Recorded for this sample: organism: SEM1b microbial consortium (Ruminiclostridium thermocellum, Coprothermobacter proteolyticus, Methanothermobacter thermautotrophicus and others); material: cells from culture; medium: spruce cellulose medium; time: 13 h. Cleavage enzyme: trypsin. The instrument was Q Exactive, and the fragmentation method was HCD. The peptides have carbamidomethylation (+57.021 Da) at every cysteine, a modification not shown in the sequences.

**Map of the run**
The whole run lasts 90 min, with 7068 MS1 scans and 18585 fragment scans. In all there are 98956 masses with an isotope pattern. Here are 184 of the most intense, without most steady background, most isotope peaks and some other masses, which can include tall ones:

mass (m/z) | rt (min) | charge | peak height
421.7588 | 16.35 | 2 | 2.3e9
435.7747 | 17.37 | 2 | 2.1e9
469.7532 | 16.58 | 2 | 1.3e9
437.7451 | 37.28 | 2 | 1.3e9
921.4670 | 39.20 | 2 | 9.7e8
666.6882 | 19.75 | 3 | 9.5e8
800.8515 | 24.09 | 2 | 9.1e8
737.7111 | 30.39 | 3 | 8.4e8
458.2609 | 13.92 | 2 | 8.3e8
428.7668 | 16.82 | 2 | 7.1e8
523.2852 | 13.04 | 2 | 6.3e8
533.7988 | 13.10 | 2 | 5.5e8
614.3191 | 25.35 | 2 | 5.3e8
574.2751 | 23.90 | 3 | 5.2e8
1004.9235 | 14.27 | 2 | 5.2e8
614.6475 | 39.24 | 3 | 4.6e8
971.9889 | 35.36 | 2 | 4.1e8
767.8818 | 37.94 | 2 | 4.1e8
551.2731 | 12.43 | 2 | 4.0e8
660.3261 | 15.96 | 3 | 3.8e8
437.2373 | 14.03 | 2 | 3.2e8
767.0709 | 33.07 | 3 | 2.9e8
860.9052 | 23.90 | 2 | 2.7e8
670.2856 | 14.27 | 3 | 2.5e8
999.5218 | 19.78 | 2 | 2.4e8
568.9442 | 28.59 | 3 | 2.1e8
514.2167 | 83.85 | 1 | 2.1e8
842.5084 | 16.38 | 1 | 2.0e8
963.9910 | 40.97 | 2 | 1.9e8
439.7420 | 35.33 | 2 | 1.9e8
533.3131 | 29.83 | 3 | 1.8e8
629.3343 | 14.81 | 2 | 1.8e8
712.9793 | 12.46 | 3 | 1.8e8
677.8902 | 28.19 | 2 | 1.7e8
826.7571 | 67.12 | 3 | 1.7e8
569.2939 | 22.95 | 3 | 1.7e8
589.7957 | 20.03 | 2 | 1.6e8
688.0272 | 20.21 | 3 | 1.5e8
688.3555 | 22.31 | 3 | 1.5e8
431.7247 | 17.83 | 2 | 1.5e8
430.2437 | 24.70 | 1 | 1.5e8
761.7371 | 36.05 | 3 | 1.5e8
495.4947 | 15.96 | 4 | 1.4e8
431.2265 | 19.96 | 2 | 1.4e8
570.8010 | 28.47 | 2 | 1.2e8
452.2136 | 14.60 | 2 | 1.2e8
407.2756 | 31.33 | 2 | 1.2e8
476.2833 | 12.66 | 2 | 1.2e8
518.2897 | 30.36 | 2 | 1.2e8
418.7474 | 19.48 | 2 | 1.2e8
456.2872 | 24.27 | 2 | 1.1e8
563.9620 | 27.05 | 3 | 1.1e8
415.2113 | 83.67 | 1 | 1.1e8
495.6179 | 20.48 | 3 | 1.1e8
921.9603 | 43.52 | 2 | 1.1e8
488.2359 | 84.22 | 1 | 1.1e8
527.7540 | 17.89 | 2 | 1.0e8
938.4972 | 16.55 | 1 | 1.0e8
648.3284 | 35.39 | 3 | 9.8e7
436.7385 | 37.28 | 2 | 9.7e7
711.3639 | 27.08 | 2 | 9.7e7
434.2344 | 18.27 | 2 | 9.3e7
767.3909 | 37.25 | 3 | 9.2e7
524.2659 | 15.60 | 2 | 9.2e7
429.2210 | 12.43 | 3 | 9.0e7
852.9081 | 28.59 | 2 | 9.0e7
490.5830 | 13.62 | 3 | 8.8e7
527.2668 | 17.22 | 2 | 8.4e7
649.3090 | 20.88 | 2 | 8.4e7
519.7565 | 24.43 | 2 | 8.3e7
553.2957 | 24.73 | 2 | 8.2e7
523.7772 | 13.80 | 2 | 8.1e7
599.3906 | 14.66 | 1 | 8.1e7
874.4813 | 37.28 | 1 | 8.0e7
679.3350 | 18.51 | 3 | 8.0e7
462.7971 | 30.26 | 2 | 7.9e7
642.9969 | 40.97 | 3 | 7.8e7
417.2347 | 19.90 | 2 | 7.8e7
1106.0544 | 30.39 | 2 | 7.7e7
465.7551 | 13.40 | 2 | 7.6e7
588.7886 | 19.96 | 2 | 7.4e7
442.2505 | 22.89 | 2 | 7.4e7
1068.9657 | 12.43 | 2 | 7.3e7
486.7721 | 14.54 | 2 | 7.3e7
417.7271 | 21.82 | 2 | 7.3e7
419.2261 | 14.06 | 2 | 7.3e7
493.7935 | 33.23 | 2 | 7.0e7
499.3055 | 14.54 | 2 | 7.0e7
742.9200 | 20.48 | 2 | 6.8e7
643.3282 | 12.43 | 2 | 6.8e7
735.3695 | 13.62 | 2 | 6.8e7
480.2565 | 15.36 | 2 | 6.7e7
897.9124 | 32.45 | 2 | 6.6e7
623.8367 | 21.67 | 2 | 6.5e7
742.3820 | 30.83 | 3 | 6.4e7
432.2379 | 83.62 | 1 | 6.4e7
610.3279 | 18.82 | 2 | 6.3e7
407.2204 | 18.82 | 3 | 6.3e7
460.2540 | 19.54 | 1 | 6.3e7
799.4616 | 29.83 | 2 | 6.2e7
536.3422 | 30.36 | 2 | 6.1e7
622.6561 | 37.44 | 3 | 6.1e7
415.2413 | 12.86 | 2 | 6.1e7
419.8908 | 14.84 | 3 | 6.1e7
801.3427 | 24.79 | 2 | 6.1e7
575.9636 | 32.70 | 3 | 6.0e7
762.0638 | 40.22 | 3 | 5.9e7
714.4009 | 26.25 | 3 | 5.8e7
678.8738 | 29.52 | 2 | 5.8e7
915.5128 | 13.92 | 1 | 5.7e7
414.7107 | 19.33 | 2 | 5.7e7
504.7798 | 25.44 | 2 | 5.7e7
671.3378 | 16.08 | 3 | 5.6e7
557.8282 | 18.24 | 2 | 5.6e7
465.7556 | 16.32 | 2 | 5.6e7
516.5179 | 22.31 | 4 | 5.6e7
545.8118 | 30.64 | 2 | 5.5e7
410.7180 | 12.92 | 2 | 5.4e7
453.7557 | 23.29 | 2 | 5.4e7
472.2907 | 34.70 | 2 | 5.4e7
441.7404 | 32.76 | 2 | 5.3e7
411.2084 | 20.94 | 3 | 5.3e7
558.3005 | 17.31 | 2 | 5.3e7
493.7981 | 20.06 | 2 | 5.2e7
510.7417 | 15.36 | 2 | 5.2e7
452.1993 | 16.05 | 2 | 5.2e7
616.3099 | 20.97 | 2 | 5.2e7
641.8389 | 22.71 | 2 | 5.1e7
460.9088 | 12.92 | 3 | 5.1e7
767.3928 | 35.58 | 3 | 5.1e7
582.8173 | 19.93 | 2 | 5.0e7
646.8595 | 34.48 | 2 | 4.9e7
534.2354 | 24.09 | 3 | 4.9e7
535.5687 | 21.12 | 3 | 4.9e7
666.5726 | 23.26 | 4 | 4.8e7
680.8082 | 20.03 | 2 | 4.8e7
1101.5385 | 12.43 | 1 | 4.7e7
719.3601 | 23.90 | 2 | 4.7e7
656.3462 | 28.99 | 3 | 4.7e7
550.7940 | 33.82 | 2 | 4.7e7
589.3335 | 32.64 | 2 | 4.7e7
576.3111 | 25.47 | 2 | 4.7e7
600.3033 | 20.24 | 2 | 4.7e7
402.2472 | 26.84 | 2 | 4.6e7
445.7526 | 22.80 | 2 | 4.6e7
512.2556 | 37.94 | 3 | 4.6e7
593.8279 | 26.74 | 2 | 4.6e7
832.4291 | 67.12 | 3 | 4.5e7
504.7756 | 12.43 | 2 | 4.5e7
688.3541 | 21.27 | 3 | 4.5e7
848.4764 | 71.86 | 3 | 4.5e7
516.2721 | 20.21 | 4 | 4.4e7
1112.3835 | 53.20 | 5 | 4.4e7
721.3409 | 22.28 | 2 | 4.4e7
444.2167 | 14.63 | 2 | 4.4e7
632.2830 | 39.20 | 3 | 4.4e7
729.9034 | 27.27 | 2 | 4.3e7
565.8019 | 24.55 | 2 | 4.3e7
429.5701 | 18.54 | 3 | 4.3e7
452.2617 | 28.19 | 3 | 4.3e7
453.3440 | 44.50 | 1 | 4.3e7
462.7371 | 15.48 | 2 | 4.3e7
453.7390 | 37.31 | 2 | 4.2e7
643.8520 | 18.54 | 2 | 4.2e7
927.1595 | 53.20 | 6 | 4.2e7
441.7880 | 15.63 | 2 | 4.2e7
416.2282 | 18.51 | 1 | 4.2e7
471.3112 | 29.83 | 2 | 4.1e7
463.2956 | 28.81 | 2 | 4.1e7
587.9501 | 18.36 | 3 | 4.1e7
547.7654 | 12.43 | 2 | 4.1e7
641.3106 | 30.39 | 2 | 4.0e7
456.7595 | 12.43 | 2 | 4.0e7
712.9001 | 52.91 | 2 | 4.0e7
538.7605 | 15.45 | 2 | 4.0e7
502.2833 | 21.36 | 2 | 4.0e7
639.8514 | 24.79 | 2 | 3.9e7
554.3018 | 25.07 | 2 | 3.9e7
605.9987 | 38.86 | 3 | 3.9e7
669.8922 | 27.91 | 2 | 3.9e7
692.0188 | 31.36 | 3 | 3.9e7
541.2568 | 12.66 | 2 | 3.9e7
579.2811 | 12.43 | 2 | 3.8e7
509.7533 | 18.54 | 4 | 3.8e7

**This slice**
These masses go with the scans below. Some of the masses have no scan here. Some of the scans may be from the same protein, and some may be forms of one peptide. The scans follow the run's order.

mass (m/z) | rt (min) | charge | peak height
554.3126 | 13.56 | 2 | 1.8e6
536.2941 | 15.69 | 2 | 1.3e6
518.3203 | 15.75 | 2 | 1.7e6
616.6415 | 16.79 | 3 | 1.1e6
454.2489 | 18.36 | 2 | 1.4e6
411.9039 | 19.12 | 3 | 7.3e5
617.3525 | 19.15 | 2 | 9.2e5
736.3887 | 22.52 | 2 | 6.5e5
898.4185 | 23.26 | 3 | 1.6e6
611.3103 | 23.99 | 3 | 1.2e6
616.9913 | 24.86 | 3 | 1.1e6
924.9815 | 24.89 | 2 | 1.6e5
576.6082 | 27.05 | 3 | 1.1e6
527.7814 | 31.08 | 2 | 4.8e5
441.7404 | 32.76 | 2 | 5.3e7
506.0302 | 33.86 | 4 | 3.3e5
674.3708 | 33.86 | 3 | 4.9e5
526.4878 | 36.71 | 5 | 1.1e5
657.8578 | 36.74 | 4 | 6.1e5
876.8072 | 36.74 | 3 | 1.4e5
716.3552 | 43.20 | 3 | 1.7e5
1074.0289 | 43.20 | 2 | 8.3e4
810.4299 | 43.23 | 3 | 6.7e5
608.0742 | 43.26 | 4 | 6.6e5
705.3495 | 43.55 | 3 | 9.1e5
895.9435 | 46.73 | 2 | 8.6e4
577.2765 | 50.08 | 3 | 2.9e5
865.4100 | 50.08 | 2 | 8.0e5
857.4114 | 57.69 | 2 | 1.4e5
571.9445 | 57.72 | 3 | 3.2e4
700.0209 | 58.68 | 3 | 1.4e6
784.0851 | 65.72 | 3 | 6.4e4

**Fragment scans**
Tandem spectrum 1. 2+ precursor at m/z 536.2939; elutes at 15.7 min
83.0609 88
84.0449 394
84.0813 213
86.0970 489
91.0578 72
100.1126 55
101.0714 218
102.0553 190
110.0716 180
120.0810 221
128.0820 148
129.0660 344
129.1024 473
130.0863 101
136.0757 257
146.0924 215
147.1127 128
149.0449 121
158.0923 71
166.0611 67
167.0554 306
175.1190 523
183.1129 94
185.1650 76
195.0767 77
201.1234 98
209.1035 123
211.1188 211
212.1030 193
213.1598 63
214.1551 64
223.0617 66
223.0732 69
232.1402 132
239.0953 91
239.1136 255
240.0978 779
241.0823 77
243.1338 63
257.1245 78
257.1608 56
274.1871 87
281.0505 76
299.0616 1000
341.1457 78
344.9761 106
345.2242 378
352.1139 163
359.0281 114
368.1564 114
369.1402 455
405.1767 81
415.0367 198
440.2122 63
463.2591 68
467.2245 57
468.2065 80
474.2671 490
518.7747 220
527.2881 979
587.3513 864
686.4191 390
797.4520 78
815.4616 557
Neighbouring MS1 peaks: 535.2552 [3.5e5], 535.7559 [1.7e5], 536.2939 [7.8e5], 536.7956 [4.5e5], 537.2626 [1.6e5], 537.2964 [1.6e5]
Call: QQEVLEAVR, probability 99%
From: Dihydropteroate synthase DHPS (TEPIRE1_0612, F4LVQ1, Tepidanaerobacter acetatoxydans)
Fragment ions:
84.0449 imm. E-18
86.0970 imm. L/I
101.0714 a1
102.0553 imm. E
158.0923 y1-17
175.1190 y1
185.1650 internal VL-28
213.1598 internal VL
239.1136 b2-18
240.0978 b2-17
243.1338 internal LE
257.1245 b2
257.1608 y2-17
274.1871 y2
345.2242 y3
368.1564 b3-18
369.1402 b3-17
463.2591 y8-18(2+)
467.2245 b4-18
468.2065 b4-17
474.2671 y4
527.2881 precursor-18(2+)
587.3513 y5
686.4191 y6
797.4520 y7-18
815.4616 y7

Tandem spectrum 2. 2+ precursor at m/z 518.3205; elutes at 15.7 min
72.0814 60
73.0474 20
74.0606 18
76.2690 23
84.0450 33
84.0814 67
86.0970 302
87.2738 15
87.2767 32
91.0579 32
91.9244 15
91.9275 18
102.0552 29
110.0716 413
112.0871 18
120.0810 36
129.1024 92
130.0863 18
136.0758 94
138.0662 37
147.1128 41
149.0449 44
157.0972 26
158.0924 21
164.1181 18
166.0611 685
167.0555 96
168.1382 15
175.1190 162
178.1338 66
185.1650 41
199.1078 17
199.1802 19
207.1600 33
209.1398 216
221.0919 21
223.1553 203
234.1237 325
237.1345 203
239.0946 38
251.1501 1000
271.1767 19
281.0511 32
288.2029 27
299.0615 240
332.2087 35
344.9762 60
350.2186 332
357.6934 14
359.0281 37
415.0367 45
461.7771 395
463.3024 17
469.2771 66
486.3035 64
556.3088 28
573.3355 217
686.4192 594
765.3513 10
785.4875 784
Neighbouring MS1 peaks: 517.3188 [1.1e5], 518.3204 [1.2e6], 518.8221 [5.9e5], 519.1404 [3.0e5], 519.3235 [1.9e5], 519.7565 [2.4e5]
Call: IHVISPTIR, probability 99%
From: Dihydropteroate synthase DHPS (TEPIRE1_0612, F4LVQ1, Tepidanaerobacter acetatoxydans)
Fragment ions:
72.0814 imm. V
74.0606 imm. T
86.0970 imm. L/I
110.0716 imm. H
112.0871 imm. R-17
158.0924 y1-17
175.1190 y1
199.1078 internal PT
209.1398 internal HV-28
223.1553 a2
237.1345 internal HV
251.1501 b2
271.1767 y2-17
288.2029 y2
332.2087 b3-18
350.2186 b3
461.7771 y8(2+)
463.3024 b4
469.2771 y4-17
486.3035 y4
556.3088 y5-17
573.3355 y5
686.4192 y6
785.4875 y7

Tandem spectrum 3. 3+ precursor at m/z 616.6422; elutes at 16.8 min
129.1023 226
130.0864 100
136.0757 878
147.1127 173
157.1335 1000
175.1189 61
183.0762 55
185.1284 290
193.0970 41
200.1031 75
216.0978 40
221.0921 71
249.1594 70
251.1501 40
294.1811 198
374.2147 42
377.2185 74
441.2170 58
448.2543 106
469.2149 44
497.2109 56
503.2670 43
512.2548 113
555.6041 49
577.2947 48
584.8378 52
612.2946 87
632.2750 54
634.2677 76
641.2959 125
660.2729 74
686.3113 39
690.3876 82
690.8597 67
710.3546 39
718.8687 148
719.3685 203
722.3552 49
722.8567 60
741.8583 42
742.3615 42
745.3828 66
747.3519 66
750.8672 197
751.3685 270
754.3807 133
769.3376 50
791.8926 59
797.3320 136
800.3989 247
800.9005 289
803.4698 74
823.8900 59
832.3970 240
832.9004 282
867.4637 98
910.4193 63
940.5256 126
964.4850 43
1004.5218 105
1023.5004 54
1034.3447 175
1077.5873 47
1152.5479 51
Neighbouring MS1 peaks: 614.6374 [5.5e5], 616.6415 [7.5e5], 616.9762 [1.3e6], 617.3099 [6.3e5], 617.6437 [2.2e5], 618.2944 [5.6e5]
Call: ALYGSNTHHIIEAM[Oxidation]FK, probability 99%
From: Imidazoleglycerol-phosphate dehydratase (hisB, A3DJF3, Acetivibrio thermocellus)
Fragment ions:
129.1023 y1-18
130.0864 y1-17
136.0757 imm. Y
147.1127 y1
157.1335 a2
185.1284 b2
193.0970 internal YG-28
216.0978 internal NT
221.0921 internal YG
251.1501 internal HI
294.1811 y2
377.2185 y3-64
441.2170 y3
448.2543 y4-64
512.2548 y4
577.2947 y5-64
641.2959 y5
718.8687 y13-64(2+)
719.3685 y13-64(2+) M+1
722.3552 y12(2+)
722.8567 y12(2+) M+1
741.8583 y13-18(2+)
742.3615 y13-18(2+) M+1
750.8672 y13(2+)
751.3685 y13(2+) M+1
754.3807 y6
800.3989 y14-64(2+)
800.9005 y14-64(2+) M+1
803.4698 y7-64
823.8900 y14-17(2+)
832.3970 y14(2+)
832.9004 y14(2+) M+1
867.4637 y7
940.5256 y8-64
1004.5218 y8
1077.5873 y9-64

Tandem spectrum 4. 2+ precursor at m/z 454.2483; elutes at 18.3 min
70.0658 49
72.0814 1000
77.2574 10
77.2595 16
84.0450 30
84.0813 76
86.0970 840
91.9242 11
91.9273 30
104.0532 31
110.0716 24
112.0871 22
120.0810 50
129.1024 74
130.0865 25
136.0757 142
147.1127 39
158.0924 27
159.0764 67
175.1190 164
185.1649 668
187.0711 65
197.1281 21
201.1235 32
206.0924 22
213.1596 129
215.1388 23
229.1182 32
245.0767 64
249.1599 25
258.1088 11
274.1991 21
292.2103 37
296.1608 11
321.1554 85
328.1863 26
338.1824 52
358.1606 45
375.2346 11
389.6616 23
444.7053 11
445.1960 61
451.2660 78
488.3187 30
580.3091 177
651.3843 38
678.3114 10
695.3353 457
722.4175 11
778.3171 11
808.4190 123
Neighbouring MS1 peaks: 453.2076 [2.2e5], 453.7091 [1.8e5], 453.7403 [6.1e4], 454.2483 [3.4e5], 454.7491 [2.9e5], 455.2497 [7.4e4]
Call: VLDEIYR, probability 99%
From: Pseudaminic acid biosynthesis-associated methylase (Cthe_2231, A3DHK4, Acetivibrio thermocellus)
Fragment ions:
72.0814 imm. V
84.0450 imm. E-18
86.0970 imm. L/I
112.0871 imm. R-17
136.0757 imm. Y
158.0924 y1-17
175.1190 y1
185.1649 a2
201.1235 internal LD-28
213.1596 b2
229.1182 internal LD
245.0767 internal DE
321.1554 y2-17
328.1863 b3
338.1824 y2
358.1606 internal LDE
451.2660 y3
580.3091 y4
678.3114 y5-17
695.3353 y5
808.4190 y6
Looks chimeric with: DAAYIISR, 2+, precursor 454.75. Ions: b2 187.0711, b3 258.1088, y3 375.2346, y4 488.3187, y5 651.3843, y6 722.4175

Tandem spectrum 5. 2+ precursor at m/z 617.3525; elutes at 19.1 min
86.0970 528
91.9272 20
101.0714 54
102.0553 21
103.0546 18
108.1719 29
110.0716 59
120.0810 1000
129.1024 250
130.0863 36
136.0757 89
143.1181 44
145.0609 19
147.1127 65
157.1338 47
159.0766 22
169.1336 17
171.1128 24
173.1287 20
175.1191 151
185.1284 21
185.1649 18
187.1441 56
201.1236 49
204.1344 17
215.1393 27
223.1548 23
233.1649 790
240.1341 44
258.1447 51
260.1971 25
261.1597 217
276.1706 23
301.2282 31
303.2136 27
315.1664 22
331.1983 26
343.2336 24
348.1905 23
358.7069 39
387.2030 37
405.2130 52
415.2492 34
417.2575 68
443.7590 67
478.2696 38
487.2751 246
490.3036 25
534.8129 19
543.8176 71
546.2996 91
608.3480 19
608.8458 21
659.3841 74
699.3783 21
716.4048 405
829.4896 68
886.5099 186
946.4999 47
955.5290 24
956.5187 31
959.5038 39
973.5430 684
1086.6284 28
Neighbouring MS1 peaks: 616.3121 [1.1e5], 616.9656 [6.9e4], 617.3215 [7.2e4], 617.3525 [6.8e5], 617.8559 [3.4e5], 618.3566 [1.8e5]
Call: FLSGLGLENKR, probability 99%
From: Pseudaminic acid biosynthesis-associated methylase (Cthe_2231, A3DHK4, Acetivibrio thermocellus)
Fragment ions:
86.0970 imm. L/I
102.0553 imm. E
120.0810 imm. F
143.1181 internal GL-28
145.0609 internal SG
171.1128 internal GL
173.1287 internal LS-28
175.1191 y1
201.1236 internal LS
233.1649 a2
240.1341 internal LSG-18
258.1447 internal LSG
261.1597 b2
303.2136 y2
315.1664 internal SGLG
348.1905 b3
358.7069 y6(2+)
387.2030 b4-18
405.2130 b4
415.2492 y7(2+)
417.2575 y3
443.7590 y8(2+)
478.2696 y9-18(2+)
487.2751 y9(2+)
534.8129 y10-18(2+)
543.8176 y10(2+)
546.2996 y4
608.3480 precursor-18(2+)
608.8458 precursor-18(2+) M+1
659.3841 y5
699.3783 y6-17
716.4048 y6
829.4896 y7
886.5099 y8
955.5290 y9-18
956.5187 y9-17
973.5430 y9
1086.6284 y10

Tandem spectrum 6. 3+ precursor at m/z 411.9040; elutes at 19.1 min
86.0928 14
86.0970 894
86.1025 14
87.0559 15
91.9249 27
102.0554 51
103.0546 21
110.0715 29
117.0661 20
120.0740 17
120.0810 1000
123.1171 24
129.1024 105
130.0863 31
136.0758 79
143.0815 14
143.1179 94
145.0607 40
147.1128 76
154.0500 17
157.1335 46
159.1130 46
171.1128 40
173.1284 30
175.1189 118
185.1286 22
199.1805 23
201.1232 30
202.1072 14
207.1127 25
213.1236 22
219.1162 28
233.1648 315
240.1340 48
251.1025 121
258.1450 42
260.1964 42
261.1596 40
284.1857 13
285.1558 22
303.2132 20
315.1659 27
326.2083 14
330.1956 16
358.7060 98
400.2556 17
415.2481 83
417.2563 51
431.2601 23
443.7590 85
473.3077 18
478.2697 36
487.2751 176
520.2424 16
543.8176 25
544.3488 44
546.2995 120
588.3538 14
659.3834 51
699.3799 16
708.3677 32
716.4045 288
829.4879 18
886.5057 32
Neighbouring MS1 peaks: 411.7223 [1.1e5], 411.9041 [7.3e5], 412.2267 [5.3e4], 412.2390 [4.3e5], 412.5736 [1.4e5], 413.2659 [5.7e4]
The same neutral mass as scan 5, in a different charge state and at about the same time. Shared peaks include that scan's y6, y6(2+), y7, y7(2+), y8, y8(2+), y9(2+) and y10(2+).
Call: FLSGLGLENKR, probability 99%
From: Pseudaminic acid biosynthesis-associated methylase (Cthe_2231, A3DHK4, Acetivibrio thermocellus)
Fragment ions:
86.0970 imm. L/I
87.0559 imm. N
102.0554 imm. E
117.0661 internal SG-28
120.0810 imm. F
143.1179 internal GL-28
145.0607 internal SG
171.1128 internal GL
173.1284 internal LS-28
175.1189 y1
201.1232 internal LS
233.1648 a2
240.1340 internal LSG-18
258.1450 internal LSG
261.1596 b2
303.2132 y2
315.1659 internal SGLG
330.1956 y5(2+)
358.7060 y6(2+)
415.2481 y7(2+)
417.2563 y3
443.7590 y8(2+)
478.2697 y9-18(2+)
487.2751 y9(2+)
543.8176 y10(2+)
546.2995 y4
659.3834 y5
699.3799 y6-17
716.4045 y6
829.4879 y7
886.5057 y8

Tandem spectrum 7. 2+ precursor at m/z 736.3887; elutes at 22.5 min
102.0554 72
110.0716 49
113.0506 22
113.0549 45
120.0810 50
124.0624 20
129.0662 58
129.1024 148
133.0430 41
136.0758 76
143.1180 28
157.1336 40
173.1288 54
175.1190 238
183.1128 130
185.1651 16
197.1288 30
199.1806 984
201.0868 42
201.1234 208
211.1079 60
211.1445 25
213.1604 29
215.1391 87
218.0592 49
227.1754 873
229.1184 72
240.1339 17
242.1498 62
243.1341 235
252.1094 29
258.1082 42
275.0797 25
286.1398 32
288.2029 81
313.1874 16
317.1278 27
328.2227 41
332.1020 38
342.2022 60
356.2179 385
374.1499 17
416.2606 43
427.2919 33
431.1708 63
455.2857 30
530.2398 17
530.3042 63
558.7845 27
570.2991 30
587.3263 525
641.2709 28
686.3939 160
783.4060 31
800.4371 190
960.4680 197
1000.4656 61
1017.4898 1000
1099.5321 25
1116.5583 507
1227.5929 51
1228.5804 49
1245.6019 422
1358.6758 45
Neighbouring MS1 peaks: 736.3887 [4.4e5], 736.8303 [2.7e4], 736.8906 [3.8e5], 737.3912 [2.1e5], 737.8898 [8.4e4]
Call: ILEVGCNVGNQLR, probability 99%
From: Pseudaminic acid biosynthesis-associated methylase (Cthe_2231, A3DHK4, Acetivibrio thermocellus)
Fragment ions:
102.0554 imm. E
133.0430 imm. C(cam)
175.1190 y1
199.1806 a2
201.1234 internal EV-28
211.1079 internal EV-18
215.1391 internal LE-28
218.0592 internal GC
227.1754 b2
229.1184 internal EV
242.1498 internal QL
243.1341 internal LE
275.0797 internal CN
286.1398 internal EVG
288.2029 y2
317.1278 internal VGC
328.2227 a3
332.1020 internal GCN
342.2022 internal LEV
356.2179 b3
374.1499 internal CNV
416.2606 y3
427.2919 a4
431.1708 internal VGCN
455.2857 b4
530.3042 y4
558.7845 y10(2+)
570.2991 y5-17
587.3263 y5
686.3939 y6
783.4060 y7-17
800.4371 y7
960.4680 y8
1000.4656 y9-17
1017.4898 y9
1099.5321 y10-17
1116.5583 y10
1227.5929 y11-18
1228.5804 y11-17
1245.6019 y11
1358.6758 y12

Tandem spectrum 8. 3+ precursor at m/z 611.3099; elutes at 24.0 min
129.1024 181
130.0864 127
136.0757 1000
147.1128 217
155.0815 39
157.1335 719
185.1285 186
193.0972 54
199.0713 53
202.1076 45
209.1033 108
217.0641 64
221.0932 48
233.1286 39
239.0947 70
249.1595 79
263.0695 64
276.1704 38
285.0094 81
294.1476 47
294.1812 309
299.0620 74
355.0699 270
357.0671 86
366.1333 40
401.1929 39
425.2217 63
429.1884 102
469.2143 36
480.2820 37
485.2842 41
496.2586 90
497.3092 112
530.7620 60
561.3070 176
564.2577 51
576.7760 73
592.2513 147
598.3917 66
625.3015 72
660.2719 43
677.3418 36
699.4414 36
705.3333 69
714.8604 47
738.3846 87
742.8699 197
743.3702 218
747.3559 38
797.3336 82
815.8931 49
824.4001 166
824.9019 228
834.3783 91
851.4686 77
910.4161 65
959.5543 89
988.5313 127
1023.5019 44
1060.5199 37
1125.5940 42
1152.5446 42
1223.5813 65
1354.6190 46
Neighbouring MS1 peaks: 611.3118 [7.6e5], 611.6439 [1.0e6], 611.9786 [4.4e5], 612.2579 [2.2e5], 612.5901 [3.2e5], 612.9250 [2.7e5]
Against scan 3, the neutral mass is about 16.00 Da lighter. Shared peaks include scan 3's b2, y1 and y2. Shifted by that mass: scan 3's y3 to 425.2217, y4 to 496.2586, y5 to 625.3015, y6 to 738.3846, y7 to 851.4686.
Call: ALYGSNTHHIIEAMFK, probability 99%
From: Imidazoleglycerol-phosphate dehydratase (hisB, A3DJF3, Acetivibrio thermocellus)
Fragment ions:
129.1024 y1-18
130.0864 y1-17
136.0757 imm. Y
147.1128 y1
157.1335 a2
185.1285 b2
193.0972 internal YG-28
221.0932 internal YG
276.1704 y2-18
294.1812 y2
425.2217 y3
496.2586 y4
625.3015 y5
738.3846 y6
742.8699 y13(2+)
743.3702 y13(2+) M+1
815.8931 y14-17(2+)
824.4001 y14(2+)
824.9019 y14(2+) M+1
851.4686 y7
988.5313 y8
1125.5940 y9

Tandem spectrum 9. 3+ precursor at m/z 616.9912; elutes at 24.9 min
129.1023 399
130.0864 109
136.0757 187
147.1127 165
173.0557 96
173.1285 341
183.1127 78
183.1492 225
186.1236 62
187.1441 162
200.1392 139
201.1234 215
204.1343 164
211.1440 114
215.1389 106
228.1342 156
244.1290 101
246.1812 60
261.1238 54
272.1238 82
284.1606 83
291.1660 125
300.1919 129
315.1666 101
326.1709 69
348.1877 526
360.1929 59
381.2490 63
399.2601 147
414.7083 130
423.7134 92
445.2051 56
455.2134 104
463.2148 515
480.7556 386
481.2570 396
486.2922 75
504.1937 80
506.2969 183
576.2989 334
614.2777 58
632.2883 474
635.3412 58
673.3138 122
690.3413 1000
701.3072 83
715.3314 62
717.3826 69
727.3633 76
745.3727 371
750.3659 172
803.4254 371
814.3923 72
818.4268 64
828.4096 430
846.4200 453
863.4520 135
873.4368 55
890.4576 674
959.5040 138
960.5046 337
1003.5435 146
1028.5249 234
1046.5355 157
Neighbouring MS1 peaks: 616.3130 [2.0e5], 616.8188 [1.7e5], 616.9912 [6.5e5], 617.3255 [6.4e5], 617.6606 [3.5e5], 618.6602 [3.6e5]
Call: KTGETDITLSINIDGSGK, probability 99%
From: Imidazoleglycerol-phosphate dehydratase (hisB, A3DJF3, Acetivibrio thermocellus)
Fragment ions:
129.1023 y1-18
130.0864 y1-17
147.1127 y1
173.0557 internal DG
173.1285 internal LS-28
183.1127 internal LS-18
186.1236 y2-18
187.1441 internal IT-28
200.1392 internal IN-28
201.1234 internal LS
204.1343 y2
215.1389 internal IT
228.1342 internal IN
291.1660 y3
315.1666 internal SIN
348.1877 y4
414.7083 b8-18(2+)
423.7134 b8(2+)
445.2051 y5-18
463.2148 y5
576.2989 y6
614.2777 b6-18
632.2883 b6
673.3138 y7-17
690.3413 y7
717.3826 y14(2+)
727.3633 b7-18
745.3727 b7
803.4254 y8
818.4268 a8
828.4096 b8-18
846.4200 b8
873.4368 y9-17
890.4576 y9
959.5040 b9
1003.5435 y10
1028.5249 b10-18
1046.5355 b10

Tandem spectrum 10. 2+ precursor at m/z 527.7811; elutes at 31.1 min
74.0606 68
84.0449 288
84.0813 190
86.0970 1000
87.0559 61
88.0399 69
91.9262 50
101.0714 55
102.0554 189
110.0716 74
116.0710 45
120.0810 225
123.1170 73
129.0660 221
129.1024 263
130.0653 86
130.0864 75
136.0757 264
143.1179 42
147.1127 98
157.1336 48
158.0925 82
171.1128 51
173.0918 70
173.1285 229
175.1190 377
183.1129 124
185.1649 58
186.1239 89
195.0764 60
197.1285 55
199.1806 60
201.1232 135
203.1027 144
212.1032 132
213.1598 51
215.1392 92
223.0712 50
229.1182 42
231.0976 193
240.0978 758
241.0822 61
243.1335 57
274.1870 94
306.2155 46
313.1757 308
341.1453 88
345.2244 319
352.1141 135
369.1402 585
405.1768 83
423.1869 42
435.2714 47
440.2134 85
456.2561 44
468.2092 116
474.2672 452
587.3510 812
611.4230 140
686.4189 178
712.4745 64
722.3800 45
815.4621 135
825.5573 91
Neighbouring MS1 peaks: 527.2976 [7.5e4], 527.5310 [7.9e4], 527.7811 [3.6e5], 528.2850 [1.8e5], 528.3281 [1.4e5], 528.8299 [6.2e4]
Compared with scan 1, the neutral mass is about 17.03 Da lighter. The peaks in common include that scan's y1, y2, y3, y4, y5, y6 and y7. Moved by the same mass: scan 1's b2 to 240.0978.
Call: [Gln->pyro-Glu]-QQEVLEAVR, probability 99%
From: Dihydropteroate synthase DHPS (TEPIRE1_0612, F4LVQ1, Tepidanaerobacter acetatoxydans)
Fragment ions:
84.0449 a1
86.0970 imm. L/I
101.0714 imm. Q
102.0554 imm. E
143.1179 internal AV-28
158.0925 y1-17
171.1128 internal AV
175.1190 y1
185.1649 internal VL-28
201.1232 internal EV-28
212.1032 a2
213.1598 internal VL
215.1392 internal LE-28
223.0712 b2-17
229.1182 internal EV
240.0978 b2
243.1335 internal LE
274.1870 y2
341.1453 a3
345.2244 y3
352.1141 b3-17
369.1402 b3
440.2134 a4
456.2561 y4-18
468.2092 b4
474.2672 y4
587.3510 y5
686.4189 y6
815.4621 y7

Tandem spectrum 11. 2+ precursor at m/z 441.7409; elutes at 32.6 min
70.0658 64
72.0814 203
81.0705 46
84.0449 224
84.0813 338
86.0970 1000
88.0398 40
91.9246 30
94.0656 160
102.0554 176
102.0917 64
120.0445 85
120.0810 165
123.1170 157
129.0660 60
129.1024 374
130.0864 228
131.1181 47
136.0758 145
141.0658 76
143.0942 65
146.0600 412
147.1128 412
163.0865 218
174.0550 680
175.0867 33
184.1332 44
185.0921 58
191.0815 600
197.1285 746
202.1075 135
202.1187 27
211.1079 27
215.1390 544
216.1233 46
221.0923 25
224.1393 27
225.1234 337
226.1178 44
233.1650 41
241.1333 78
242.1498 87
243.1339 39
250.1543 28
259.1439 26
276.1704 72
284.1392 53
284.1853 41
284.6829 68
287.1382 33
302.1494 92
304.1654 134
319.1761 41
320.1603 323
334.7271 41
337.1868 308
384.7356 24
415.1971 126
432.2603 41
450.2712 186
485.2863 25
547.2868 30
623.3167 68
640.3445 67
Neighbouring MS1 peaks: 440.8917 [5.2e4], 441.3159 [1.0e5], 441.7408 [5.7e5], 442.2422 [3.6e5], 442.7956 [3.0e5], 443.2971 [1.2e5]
Call: unassigned

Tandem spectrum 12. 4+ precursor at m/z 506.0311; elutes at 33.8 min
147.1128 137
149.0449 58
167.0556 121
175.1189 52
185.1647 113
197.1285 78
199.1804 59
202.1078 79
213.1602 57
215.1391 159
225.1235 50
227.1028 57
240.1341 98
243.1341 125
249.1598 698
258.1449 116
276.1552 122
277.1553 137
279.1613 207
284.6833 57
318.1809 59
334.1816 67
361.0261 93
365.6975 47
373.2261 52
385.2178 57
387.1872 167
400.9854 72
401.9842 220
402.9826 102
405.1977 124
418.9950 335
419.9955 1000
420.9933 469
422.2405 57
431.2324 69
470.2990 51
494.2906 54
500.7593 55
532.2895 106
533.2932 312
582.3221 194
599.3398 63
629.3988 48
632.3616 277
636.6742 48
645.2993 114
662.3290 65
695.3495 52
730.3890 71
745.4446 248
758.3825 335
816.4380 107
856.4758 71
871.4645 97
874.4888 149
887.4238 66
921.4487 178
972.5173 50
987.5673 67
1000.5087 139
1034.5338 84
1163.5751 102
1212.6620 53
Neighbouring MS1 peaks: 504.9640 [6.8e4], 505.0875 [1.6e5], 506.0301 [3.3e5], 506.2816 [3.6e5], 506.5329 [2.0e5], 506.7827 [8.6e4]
Call: LYLDRFPELELVKEEK, probability 99%
From: Pseudaminic acid biosynthesis-associated methylase (Cthe_2231, A3DHK4, Acetivibrio thermocellus)
Fragment ions:
147.1128 y1
249.1598 a2
258.1449 y2-18
276.1552 y2
277.1553 b2
373.2261 y6(2+)
385.2178 internal LDR
387.1872 y3-18
405.1977 y3
470.2990 internal ELVK
494.2906 y8(2+)
532.2895 internal LDRF
533.2932 y4
582.3221 y14(3+)
632.3616 y5
636.6742 y15(3+)
745.4446 y6
816.4380 y13(2+)
856.4758 y7-18
874.4888 y7
987.5673 y8
1034.5338 b8

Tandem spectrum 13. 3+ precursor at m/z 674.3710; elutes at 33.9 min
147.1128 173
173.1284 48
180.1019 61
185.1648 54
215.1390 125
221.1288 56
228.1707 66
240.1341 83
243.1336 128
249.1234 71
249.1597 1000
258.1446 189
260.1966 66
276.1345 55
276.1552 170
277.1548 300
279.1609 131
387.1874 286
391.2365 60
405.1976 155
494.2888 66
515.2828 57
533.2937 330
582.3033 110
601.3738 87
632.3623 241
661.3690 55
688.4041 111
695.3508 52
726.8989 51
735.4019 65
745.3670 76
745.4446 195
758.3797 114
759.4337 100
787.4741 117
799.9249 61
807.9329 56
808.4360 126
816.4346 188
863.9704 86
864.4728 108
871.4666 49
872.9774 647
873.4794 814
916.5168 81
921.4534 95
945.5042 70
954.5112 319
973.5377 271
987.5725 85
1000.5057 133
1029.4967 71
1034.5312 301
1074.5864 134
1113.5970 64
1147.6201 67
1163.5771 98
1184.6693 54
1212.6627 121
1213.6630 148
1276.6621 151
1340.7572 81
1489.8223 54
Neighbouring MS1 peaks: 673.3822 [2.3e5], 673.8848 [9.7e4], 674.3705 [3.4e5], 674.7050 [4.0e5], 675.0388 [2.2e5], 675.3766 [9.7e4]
The same neutral mass as scan 12, in a different charge state and at about the same time. The peaks in common include that scan's y2, y3, y4, y5, y6, y8, y8(2+) and y13(2+).
Call: LYLDRFPELELVKEEK, probability 99%
From: Pseudaminic acid biosynthesis-associated methylase (Cthe_2231, A3DHK4, Acetivibrio thermocellus)
Fragment ions:
147.1128 y1
215.1390 internal EL-28
228.1707 internal VK
243.1336 internal EL
249.1597 a2
258.1446 y2-18
276.1552 y2
277.1548 b2
387.1874 y3-18
405.1976 y3
494.2888 y8(2+)
515.2828 y4-18
533.2937 y4
632.3623 y5
661.3690 b5
745.4446 y6
808.4360 b6
816.4346 y13(2+)
863.9704 y14-18(2+)
864.4728 b14-18(2+)
872.9774 y14(2+)
873.4794 b14(2+)
945.5042 y15-18(2+)
954.5112 y15(2+)
987.5725 y8
1034.5312 b8
1147.6201 b9
1213.6630 y10
1276.6621 b10

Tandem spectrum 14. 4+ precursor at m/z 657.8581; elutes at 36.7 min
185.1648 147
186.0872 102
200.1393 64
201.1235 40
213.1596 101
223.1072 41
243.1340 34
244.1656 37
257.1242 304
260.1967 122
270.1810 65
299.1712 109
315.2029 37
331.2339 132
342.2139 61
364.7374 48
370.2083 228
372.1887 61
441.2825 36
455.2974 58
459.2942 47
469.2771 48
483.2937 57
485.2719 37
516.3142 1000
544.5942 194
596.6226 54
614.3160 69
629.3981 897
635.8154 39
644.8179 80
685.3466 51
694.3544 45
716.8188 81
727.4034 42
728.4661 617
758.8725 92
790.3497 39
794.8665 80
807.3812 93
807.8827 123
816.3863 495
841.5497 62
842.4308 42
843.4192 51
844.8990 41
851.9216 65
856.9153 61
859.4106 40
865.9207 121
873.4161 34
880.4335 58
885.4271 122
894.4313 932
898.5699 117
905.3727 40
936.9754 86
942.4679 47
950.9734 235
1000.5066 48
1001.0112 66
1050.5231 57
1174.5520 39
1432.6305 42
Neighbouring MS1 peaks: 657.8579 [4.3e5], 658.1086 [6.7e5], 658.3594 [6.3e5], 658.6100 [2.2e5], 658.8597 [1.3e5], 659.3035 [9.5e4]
Call: AKGDLEIDAHHTVEDVGIVLGQAIK, probability 99%
From: Imidazoleglycerol-phosphate dehydratase (hisB, A3DJF3, Acetivibrio thermocellus)
Fragment ions:
185.1648 internal IV-28
186.0872 internal GQ
200.1393 b2
201.1235 internal TV
213.1596 internal IV
243.1340 internal LE
257.1242 internal GQA
260.1967 y2
270.1810 internal VGI
299.1712 internal LGQ
315.2029 y6(2+)
331.2339 y3
364.7374 y7(2+)
370.2083 internal LGQA
372.1887 b4
441.2825 y4-18
459.2942 y4
485.2719 b5
516.3142 y5
544.5942 b15(3+)
596.6226 b17(3+)
614.3160 b6
629.3981 y6
635.8154 b12-18(2+)
644.8179 b12(2+)
685.3466 b13-18(2+)
694.3544 b13(2+)
727.4034 b7
728.4661 y7
758.8725 b14(2+)
807.3812 b15-18(2+)
807.8827 b15-18(2+) M+1
816.3863 b15(2+)
841.5497 y8
842.4308 b8
856.9153 b16-18(2+)
865.9207 b16(2+)
885.4271 b17-18(2+)
894.4313 b17(2+)
898.5699 y9
942.4679 b18-17(2+)
950.9734 b18(2+)
1000.5066 b19(2+)
1001.0112 b19(2+) M+1
1050.5231 b10

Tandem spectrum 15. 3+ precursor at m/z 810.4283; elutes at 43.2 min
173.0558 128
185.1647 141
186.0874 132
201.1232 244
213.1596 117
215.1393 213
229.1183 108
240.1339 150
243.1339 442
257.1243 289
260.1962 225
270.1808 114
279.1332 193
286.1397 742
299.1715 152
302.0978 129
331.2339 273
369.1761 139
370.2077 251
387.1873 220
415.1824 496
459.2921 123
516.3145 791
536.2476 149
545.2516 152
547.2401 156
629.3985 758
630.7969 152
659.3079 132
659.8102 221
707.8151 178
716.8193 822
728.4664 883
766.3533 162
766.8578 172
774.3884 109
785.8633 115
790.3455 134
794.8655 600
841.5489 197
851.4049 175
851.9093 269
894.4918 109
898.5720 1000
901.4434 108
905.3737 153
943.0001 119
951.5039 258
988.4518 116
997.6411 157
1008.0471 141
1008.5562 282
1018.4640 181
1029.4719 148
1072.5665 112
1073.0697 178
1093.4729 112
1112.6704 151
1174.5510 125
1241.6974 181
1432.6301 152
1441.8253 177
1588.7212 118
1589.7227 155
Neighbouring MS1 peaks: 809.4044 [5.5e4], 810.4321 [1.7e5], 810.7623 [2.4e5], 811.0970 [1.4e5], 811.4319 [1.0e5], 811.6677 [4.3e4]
Compared with scan 14, the neutral mass is about 199.14 Da lighter. The peaks in common include that scan's y2, y3, y4, y5, y6, y7, y8 and y9. Shifted by that mass, divided by the ion's charge: that scan's b5 to 286.1397 (b3 here), b6 to 415.1824 (b4 here), b12(2+) to 545.2516 (b10(2+) here), b14(2+) to 659.3079 (b12(2+) here), b15(2+) to 716.8193 (b13(2+) here).
Call: GDLEIDAHHTVEDVGIVLGQAIK, probability 99%
From: Imidazoleglycerol-phosphate dehydratase (hisB, A3DJF3, Acetivibrio thermocellus)
Fragment ions:
173.0558 b2
185.1647 internal IV-28
186.0874 internal GQ
201.1232 internal TV
213.1596 internal IV
215.1393 internal LE-28
229.1183 internal DL
243.1339 internal LE
257.1243 internal GQA
260.1962 y2
270.1808 internal VGI
286.1397 b3
299.1715 internal LGQ
331.2339 y3
370.2077 internal LGQA
387.1873 a4
415.1824 b4
459.2921 y4
516.3145 y5
536.2476 b10-18(2+)
545.2516 b10(2+)
629.3985 y6
659.3079 b12(2+)
707.8151 b13-18(2+)
716.8193 b13(2+)
728.4664 y7
766.3533 b14(2+)
766.8578 b14(2+) M+1
785.8633 b15-18(2+)
794.8655 b15(2+)
841.5489 y8
898.5720 y9
943.0001 y18-17(2+)
951.5039 y18(2+)
988.4518 b9
997.6411 y10
1008.0471 y19(2+)
1008.5562 y19(2+) M+1
1072.5665 y20(2+)
1073.0697 y20(2+) M+1
1112.6704 y11
1432.6301 b13
1441.8253 y14
1588.7212 b15
1589.7227 b15 M+1

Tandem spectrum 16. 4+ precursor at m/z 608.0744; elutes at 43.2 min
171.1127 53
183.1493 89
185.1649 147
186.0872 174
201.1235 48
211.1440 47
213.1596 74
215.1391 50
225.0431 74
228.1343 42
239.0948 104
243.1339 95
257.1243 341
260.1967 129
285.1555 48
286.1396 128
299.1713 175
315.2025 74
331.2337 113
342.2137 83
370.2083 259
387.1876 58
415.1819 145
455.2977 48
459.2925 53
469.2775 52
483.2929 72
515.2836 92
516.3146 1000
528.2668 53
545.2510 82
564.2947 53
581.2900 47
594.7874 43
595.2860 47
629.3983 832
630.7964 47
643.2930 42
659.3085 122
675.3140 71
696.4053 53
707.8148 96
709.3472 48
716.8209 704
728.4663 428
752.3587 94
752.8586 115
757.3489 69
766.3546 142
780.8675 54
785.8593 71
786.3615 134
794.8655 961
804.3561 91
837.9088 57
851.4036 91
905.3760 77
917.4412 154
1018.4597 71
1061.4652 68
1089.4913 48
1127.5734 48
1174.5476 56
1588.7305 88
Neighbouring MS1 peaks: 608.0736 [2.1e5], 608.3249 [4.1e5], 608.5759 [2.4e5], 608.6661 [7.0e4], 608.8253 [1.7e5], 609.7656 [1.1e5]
The same neutral mass as scan 15, at another charge and at about the same time. Recurring here: that scan's b15, b15(2+), y2, y3, y4, y5, y6 and y7.
Call: GDLEIDAHHTVEDVGIVLGQAIK, probability 99%
From: Imidazoleglycerol-phosphate dehydratase (hisB, A3DJF3, Acetivibrio thermocellus)
Fragment ions:
171.1127 internal GI
185.1649 internal IV-28
186.0872 internal GQ
201.1235 internal TV
213.1596 internal IV
215.1391 internal LE-28
243.1339 internal LE
257.1243 internal GQA
260.1967 y2
286.1396 b3
299.1713 internal LGQ
315.2025 y6(2+)
331.2337 y3
370.2083 internal LGQA
387.1876 a4
415.1819 b4
459.2925 y4
516.3146 y5
528.2668 b5
545.2510 b10(2+)
594.7874 b11(2+)
595.2860 b11(2+) M+1
629.3983 y6
643.2930 b6
659.3085 b12(2+)
707.8148 b13-18(2+)
716.8209 b13(2+)
728.4663 y7
757.3489 b14-18(2+)
766.3546 b14(2+)
785.8593 b15-18(2+)
786.3615 b15-18(2+) M+1
794.8655 b15(2+)
1089.4913 b10
1588.7305 b15

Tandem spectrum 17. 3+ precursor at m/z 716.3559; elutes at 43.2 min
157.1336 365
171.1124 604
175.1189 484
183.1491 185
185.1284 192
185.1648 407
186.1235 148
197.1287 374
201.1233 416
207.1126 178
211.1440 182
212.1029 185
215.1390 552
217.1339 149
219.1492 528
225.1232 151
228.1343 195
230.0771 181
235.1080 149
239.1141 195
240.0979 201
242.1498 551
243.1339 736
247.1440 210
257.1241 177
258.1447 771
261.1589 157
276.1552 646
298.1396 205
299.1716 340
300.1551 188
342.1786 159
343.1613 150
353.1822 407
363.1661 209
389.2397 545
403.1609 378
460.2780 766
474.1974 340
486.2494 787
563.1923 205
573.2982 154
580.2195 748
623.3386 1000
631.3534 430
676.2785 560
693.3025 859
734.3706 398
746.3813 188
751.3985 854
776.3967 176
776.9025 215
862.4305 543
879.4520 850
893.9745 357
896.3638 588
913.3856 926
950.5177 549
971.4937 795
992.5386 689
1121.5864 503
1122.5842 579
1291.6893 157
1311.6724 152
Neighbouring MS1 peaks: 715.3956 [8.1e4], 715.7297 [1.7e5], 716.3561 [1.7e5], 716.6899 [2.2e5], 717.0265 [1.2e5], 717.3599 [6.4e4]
Call: M[Oxidation]GFNNLYGIELQQYAIEK, probability 99%
From: Pseudaminic acid biosynthesis-associated methylase (Cthe_2231, A3DHK4, Acetivibrio thermocellus)
Fragment ions:
157.1336 internal AI-28
171.1124 internal GI
185.1284 internal AI
207.1126 internal YA-28
215.1390 internal IE-28
225.1232 internal IE-18
228.1343 internal NL
235.1080 internal YA
242.1498 internal LQ
243.1339 internal IE
257.1241 internal QQ
258.1447 y2-18
276.1552 y2
300.1551 internal GIE
342.1786 internal NNL
363.1661 internal QYA
389.2397 y3
460.2780 y4
563.1923 b5-17
580.2195 b5
623.3386 y5
676.2785 b6-17
693.3025 b6
734.3706 y6-17
751.3985 y6
862.4305 y7-17
879.4520 y7
896.3638 b8-17
913.3856 b8
992.5386 y8
1121.5864 y9
1122.5842 y9 M+1
1291.6893 y11

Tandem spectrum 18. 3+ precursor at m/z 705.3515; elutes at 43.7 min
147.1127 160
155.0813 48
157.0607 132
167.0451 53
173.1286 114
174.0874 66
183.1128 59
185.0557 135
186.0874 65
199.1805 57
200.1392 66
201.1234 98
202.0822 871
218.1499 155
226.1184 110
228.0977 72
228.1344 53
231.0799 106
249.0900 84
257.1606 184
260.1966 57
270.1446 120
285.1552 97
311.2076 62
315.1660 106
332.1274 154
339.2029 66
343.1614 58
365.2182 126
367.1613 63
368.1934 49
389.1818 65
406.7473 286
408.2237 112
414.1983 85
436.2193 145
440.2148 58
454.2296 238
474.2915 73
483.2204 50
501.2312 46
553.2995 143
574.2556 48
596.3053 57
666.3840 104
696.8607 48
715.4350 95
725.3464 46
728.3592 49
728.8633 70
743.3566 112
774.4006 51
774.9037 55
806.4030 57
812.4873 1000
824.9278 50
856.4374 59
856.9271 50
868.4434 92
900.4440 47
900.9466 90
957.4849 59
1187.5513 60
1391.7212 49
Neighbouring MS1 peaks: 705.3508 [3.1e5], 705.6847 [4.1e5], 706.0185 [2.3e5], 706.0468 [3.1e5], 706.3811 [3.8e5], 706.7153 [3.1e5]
Call: SNISTGVGFFDHM[Oxidation]LNLFAK, probability 90%
From: Imidazoleglycerol-phosphate dehydratase (hisB, A3DJF3, Acetivibrio thermocellus)
Fragment ions:
147.1127 y1
174.0874 a2
183.1128 y3(2+)
185.0557 b2-17
200.1392 y2-18
201.1234 y2-17
202.0822 b2
218.1499 y2
315.1660 b3
365.2182 y3
728.3592 y12(2+)
728.8633 y12(2+) M+1
774.4006 y14-64(2+)
774.9037 y14-64(2+) M+1
806.4030 y14(2+)
824.9278 y15-64(2+)
856.9271 y15(2+)
868.4434 y16-64(2+)
900.4440 y16(2+)
900.9466 y16(2+) M+1

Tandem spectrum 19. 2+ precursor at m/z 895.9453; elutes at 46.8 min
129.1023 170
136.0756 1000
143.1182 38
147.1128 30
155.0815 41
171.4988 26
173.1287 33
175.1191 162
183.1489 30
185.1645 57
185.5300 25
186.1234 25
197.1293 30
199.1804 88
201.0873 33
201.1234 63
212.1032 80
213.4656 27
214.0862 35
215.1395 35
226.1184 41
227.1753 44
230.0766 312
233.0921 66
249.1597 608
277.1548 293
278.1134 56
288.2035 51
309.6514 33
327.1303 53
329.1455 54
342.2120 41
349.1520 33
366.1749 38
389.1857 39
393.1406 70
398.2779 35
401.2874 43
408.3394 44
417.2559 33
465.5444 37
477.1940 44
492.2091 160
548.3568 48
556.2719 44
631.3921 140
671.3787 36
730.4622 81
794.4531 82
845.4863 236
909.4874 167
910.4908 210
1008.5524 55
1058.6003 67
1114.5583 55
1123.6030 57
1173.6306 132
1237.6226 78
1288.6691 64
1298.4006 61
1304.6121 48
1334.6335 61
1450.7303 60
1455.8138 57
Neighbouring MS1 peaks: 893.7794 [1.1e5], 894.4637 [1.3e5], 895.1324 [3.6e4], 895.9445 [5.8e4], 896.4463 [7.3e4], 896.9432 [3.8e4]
Call: YLYNDNVDVM[Oxidation]FLLR, probability 99%
From: Pseudaminic acid biosynthesis-associated methylase (Cthe_2231, A3DHK4, Acetivibrio thermocellus)
Fragment ions:
136.0756 imm. Y
175.1191 y1
199.1804 internal LL-28
227.1753 internal LL
230.0766 internal ND
249.1597 a2
277.1548 b2
278.1134 internal YN
288.2035 y2
329.1455 internal DNV
393.1406 internal YND
401.2874 y3
548.3568 y4
631.3921 y5-64
730.4622 y6-64
794.4531 y6
845.4863 y7-64
909.4874 y7
1008.5524 y8
1058.6003 y9-64
1173.6306 y10-64
1237.6226 y10
1334.6335 y11-17
1450.7303 y12-64

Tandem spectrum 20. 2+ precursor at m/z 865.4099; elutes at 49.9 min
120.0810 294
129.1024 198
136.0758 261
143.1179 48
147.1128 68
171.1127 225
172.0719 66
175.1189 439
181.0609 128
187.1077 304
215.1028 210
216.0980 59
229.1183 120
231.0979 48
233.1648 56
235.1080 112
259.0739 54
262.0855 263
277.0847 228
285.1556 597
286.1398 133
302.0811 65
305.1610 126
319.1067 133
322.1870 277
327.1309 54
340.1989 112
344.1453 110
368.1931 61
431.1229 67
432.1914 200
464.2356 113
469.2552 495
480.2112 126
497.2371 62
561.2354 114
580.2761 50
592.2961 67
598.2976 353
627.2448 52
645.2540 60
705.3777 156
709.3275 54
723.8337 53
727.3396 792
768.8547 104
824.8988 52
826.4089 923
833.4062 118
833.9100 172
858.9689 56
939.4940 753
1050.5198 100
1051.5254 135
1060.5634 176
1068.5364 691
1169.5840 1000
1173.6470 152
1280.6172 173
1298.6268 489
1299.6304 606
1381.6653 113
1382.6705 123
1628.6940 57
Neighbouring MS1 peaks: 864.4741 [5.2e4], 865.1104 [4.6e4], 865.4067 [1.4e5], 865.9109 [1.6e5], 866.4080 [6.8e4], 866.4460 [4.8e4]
Call: LGNM[Oxidation]ETELVEEFFR, probability 99%
From: Imidazoleglycerol-phosphate dehydratase (hisB, A3DJF3, Acetivibrio thermocellus)
Fragment ions:
120.0810 imm. F
143.1179 a2
171.1127 b2
172.0719 internal GN
175.1189 y1
229.1183 internal VE
231.0979 internal ET
259.0739 internal M[Oxidation]E-18
262.0855 internal NM[Oxidation]
277.0847 internal M[Oxidation]E
285.1556 b3
305.1610 y2-17
319.1067 internal GNM[Oxidation]
322.1870 y2
368.1931 b4-64
432.1914 b4
469.2552 y3
497.2371 b5-64
561.2354 b5
598.2976 y4
645.2540 b6-17
709.3275 y5-18
727.3396 y5
826.4089 y6
833.4062 precursor-64(2+)
833.9100 precursor-64(2+) M+1
939.4940 y7
1050.5198 y8-18
1068.5364 y8
1169.5840 y9
1280.6172 y10-18
1298.6268 y10
1299.6304 y10 M+1
1381.6653 y11-64
1382.6705 y11-64 M+1

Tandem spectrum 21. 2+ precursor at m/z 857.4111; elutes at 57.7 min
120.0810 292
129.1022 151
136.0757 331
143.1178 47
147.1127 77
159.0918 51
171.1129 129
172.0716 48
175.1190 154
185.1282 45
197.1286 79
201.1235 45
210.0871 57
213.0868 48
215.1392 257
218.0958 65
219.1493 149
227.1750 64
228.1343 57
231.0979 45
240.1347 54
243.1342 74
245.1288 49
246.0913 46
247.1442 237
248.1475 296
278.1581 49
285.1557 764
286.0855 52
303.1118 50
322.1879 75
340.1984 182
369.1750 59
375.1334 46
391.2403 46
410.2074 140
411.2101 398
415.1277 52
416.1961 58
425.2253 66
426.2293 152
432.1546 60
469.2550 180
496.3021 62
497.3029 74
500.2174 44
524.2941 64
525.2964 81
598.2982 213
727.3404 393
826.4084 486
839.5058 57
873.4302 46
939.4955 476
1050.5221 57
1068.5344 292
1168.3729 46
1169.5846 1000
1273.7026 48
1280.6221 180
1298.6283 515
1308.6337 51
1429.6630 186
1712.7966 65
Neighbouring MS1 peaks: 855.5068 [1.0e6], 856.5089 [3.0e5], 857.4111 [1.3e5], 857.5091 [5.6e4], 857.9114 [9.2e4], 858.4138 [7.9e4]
Compared with scan 20, this peptide measures about 16.00 Da lighter. The peaks in common include that scan's y3, y4, y5, y6, y7, y8, y9 and y10. Moved by the same mass: scan 20's b4 to 416.1961.
Call: LGNMETELVEEFFR, probability 99%
From: Imidazoleglycerol-phosphate dehydratase (hisB, A3DJF3, Acetivibrio thermocellus)
Fragment ions:
120.0810 imm. F
143.1178 a2
171.1129 b2
172.0716 internal GN
175.1190 y1
213.0868 internal ET-18
215.1392 internal EL-28
218.0958 internal NM-28
231.0979 internal ET
243.1342 internal EL
246.0913 internal NM
285.1557 b3
303.1118 internal GNM
322.1879 y2
375.1334 internal NME
416.1961 b4
432.1546 internal GNME
469.2550 y3
598.2982 y4
727.3404 y5
826.4084 y6
939.4955 y7
1050.5221 y8-18
1068.5344 y8
1169.5846 y9
1280.6221 y10-18
1298.6283 y10
1429.6630 y11

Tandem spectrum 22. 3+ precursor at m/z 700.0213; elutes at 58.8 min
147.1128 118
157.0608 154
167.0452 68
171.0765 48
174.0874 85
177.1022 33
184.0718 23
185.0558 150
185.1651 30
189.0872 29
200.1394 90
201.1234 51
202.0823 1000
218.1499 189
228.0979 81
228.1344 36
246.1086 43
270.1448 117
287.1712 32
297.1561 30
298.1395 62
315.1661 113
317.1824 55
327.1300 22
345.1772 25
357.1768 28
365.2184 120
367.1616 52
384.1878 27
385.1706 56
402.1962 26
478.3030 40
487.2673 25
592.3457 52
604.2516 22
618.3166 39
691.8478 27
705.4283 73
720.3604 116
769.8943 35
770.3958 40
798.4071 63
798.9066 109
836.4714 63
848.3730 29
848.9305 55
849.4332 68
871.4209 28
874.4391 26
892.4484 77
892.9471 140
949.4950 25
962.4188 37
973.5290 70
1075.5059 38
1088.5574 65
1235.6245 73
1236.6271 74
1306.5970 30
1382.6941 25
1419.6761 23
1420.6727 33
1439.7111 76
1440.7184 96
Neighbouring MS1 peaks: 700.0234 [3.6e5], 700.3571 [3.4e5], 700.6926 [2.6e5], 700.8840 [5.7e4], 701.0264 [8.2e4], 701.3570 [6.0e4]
Compared with scan 18, the neutral mass is about 15.99 Da lighter. Recurring here: that scan's b2, b3, y1, y2 and y3. Shifted by that mass, divided by the ion's charge: scan 18's y12(2+) to 720.3604, y14(2+) to 798.4071, y15(2+) to 848.9305, y16(2+) to 892.4484.
Call: SNISTGVGFFDHMLNLFAK, probability 99%
From: Imidazoleglycerol-phosphate dehydratase (hisB, A3DJF3, Acetivibrio thermocellus)
Fragment ions:
147.1128 y1
171.0765 internal ST-18
174.0874 a2
184.0718 b2-18
185.0558 b2-17
189.0872 internal ST
200.1394 y2-18
201.1234 y2-17
202.0823 b2
218.1499 y2
228.0979 internal STG-18
228.1344 internal NI
246.1086 internal STG
287.1712 a3
297.1561 b3-18
298.1395 b3-17
315.1661 b3
345.1772 internal STGV
365.2184 y3
384.1878 b4-18
385.1706 b4-17
402.1962 b4
478.3030 y4
487.2673 y8(2+)
592.3457 y5
618.3166 y10(2+)
691.8478 y11(2+)
705.4283 y6
720.3604 y12(2+)
769.8943 y13(2+)
770.3958 y13(2+) M+1
798.4071 y14(2+)
798.9066 y14(2+) M+1
836.4714 y7
848.9305 y15(2+)
849.4332 y15(2+) M+1
892.4484 y16(2+)
892.9471 y16(2+) M+1
973.5290 y8
1088.5574 y9
1235.6245 y10
1236.6271 y10 M+1
1382.6941 y11
1439.7111 y12
1440.7184 y12 M+1

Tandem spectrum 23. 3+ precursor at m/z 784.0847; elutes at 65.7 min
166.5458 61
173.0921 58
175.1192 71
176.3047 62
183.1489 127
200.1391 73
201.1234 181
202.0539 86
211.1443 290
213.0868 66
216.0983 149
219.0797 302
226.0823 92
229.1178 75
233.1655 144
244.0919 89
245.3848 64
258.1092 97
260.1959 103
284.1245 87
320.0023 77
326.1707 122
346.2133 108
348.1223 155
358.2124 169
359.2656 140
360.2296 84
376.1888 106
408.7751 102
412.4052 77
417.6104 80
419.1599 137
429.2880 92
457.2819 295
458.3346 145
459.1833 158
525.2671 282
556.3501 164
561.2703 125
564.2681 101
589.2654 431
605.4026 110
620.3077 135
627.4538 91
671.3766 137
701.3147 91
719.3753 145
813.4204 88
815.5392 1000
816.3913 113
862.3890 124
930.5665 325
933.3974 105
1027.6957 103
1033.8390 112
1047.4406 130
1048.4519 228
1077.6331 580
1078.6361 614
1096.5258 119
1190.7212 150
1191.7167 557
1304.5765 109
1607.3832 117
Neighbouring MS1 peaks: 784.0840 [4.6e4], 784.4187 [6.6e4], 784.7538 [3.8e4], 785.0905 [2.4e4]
Call: AM[Oxidation]EAGLDPENILFDPLFVVLK isolated at M+3, probability 98%
From: Dihydropteroate synthase DHPS (TEPIRE1_0612, F4LVQ1, Tepidanaerobacter acetatoxydans)
Fragment ions:
219.0797 b2
258.1092 internal EAG
260.1959 y2
284.1245 b3-64
326.1707 internal LDP
346.2133 internal FVV
348.1223 b3
358.2124 internal PLF
359.2656 y3
360.2296 internal LFV
376.1888 internal LFD
419.1599 b4
457.2819 internal PLFV
458.3346 y4
525.2671 b6-64
556.3501 internal PLFVV
561.2703 a6
589.2654 b6
605.4026 y5
815.5392 y7
930.5665 y8
1077.6331 y9
1078.6361 y9 M+1
1190.7212 y10
1191.7167 y10 M+1

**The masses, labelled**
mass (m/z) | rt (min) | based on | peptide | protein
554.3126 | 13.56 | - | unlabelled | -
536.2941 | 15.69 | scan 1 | QQEVLEAVR | Dihydropteroate synthase DHPS (F4LVQ1)
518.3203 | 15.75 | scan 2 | IHVISPTIR | Dihydropteroate synthase DHPS (F4LVQ1)
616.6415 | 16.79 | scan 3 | ALYGSNTHHIIEAM[Oxidation]FK | hisB
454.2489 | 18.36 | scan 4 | VLDEIYR | Pseudaminic acid biosynthesis-associated methylase (A3DHK4)
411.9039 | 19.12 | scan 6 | FLSGLGLENKR | Pseudaminic acid biosynthesis-associated methylase (A3DHK4)
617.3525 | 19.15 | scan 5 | FLSGLGLENKR | Pseudaminic acid biosynthesis-associated methylase (A3DHK4)
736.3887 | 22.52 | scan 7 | ILEVGCNVGNQLR | Pseudaminic acid biosynthesis-associated methylase (A3DHK4)
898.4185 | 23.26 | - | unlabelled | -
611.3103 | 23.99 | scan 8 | ALYGSNTHHIIEAMFK | hisB
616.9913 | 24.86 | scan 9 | KTGETDITLSINIDGSGK | hisB
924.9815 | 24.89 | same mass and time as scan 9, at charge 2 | KTGETDITLSINIDGSGK | hisB
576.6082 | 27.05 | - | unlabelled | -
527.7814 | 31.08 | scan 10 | [Gln->pyro-Glu]-QQEVLEAVR | Dihydropteroate synthase DHPS (F4LVQ1)
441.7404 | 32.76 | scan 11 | unlabelled | -
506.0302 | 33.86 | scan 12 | LYLDRFPELELVKEEK | Pseudaminic acid biosynthesis-associated methylase (A3DHK4)
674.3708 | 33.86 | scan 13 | LYLDRFPELELVKEEK | Pseudaminic acid biosynthesis-associated methylase (A3DHK4)
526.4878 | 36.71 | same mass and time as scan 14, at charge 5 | AKGDLEIDAHHTVEDVGIVLGQAIK | hisB
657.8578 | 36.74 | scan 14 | AKGDLEIDAHHTVEDVGIVLGQAIK | hisB
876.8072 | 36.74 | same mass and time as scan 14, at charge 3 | AKGDLEIDAHHTVEDVGIVLGQAIK | hisB
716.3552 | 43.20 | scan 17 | M[Oxidation]GFNNLYGIELQQYAIEK | Pseudaminic acid biosynthesis-associated methylase (A3DHK4)
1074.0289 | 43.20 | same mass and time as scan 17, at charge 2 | M[Oxidation]GFNNLYGIELQQYAIEK | Pseudaminic acid biosynthesis-associated methylase (A3DHK4)
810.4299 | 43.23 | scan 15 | GDLEIDAHHTVEDVGIVLGQAIK | hisB
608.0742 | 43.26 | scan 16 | GDLEIDAHHTVEDVGIVLGQAIK | hisB
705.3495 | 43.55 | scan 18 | SNISTGVGFFDHM[Oxidation]LNLFAK | hisB
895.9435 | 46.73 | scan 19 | YLYNDNVDVM[Oxidation]FLLR | Pseudaminic acid biosynthesis-associated methylase (A3DHK4)
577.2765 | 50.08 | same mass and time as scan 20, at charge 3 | LGNM[Oxidation]ETELVEEFFR | hisB
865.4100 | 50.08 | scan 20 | LGNM[Oxidation]ETELVEEFFR | hisB
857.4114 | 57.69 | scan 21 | LGNMETELVEEFFR | hisB
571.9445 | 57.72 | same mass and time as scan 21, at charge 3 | LGNMETELVEEFFR | hisB
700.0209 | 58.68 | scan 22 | SNISTGVGFFDHMLNLFAK | hisB
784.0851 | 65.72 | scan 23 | AM[Oxidation]EAGLDPENILFDPLFVVLK isolated at M+3 | Dihydropteroate synthase DHPS (F4LVQ1)

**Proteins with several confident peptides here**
- Scans 1, 2, 10 and 23: 3 peptides of Dihydropteroate synthase DHPS (TEPIRE1_0612, F4LVQ1, Tepidanaerobacter acetatoxydans). These scans cover residues 11-19, 151-171 and 177-185 of its 261 residues.
- Scans 3, 8, 9, 14, 15, 16, 18, 20, 21 and 22: 6 peptides of Imidazoleglycerol-phosphate dehydratase (hisB, A3DJF3, Acetivibrio thermocellus). These scans cover residues 10-46, 56-80, 127-140 and 154-169 of its 195 residues.
- Scans 4, 5, 6, 7, 12, 13, 17 and 19: 6 peptides of Pseudaminic acid biosynthesis-associated methylase (Cthe_2231, A3DHK4, Acetivibrio thermocellus). These scans cover residues 48-71, 76-93, 138-144, 180-195 and 198-211 of its 214 residues.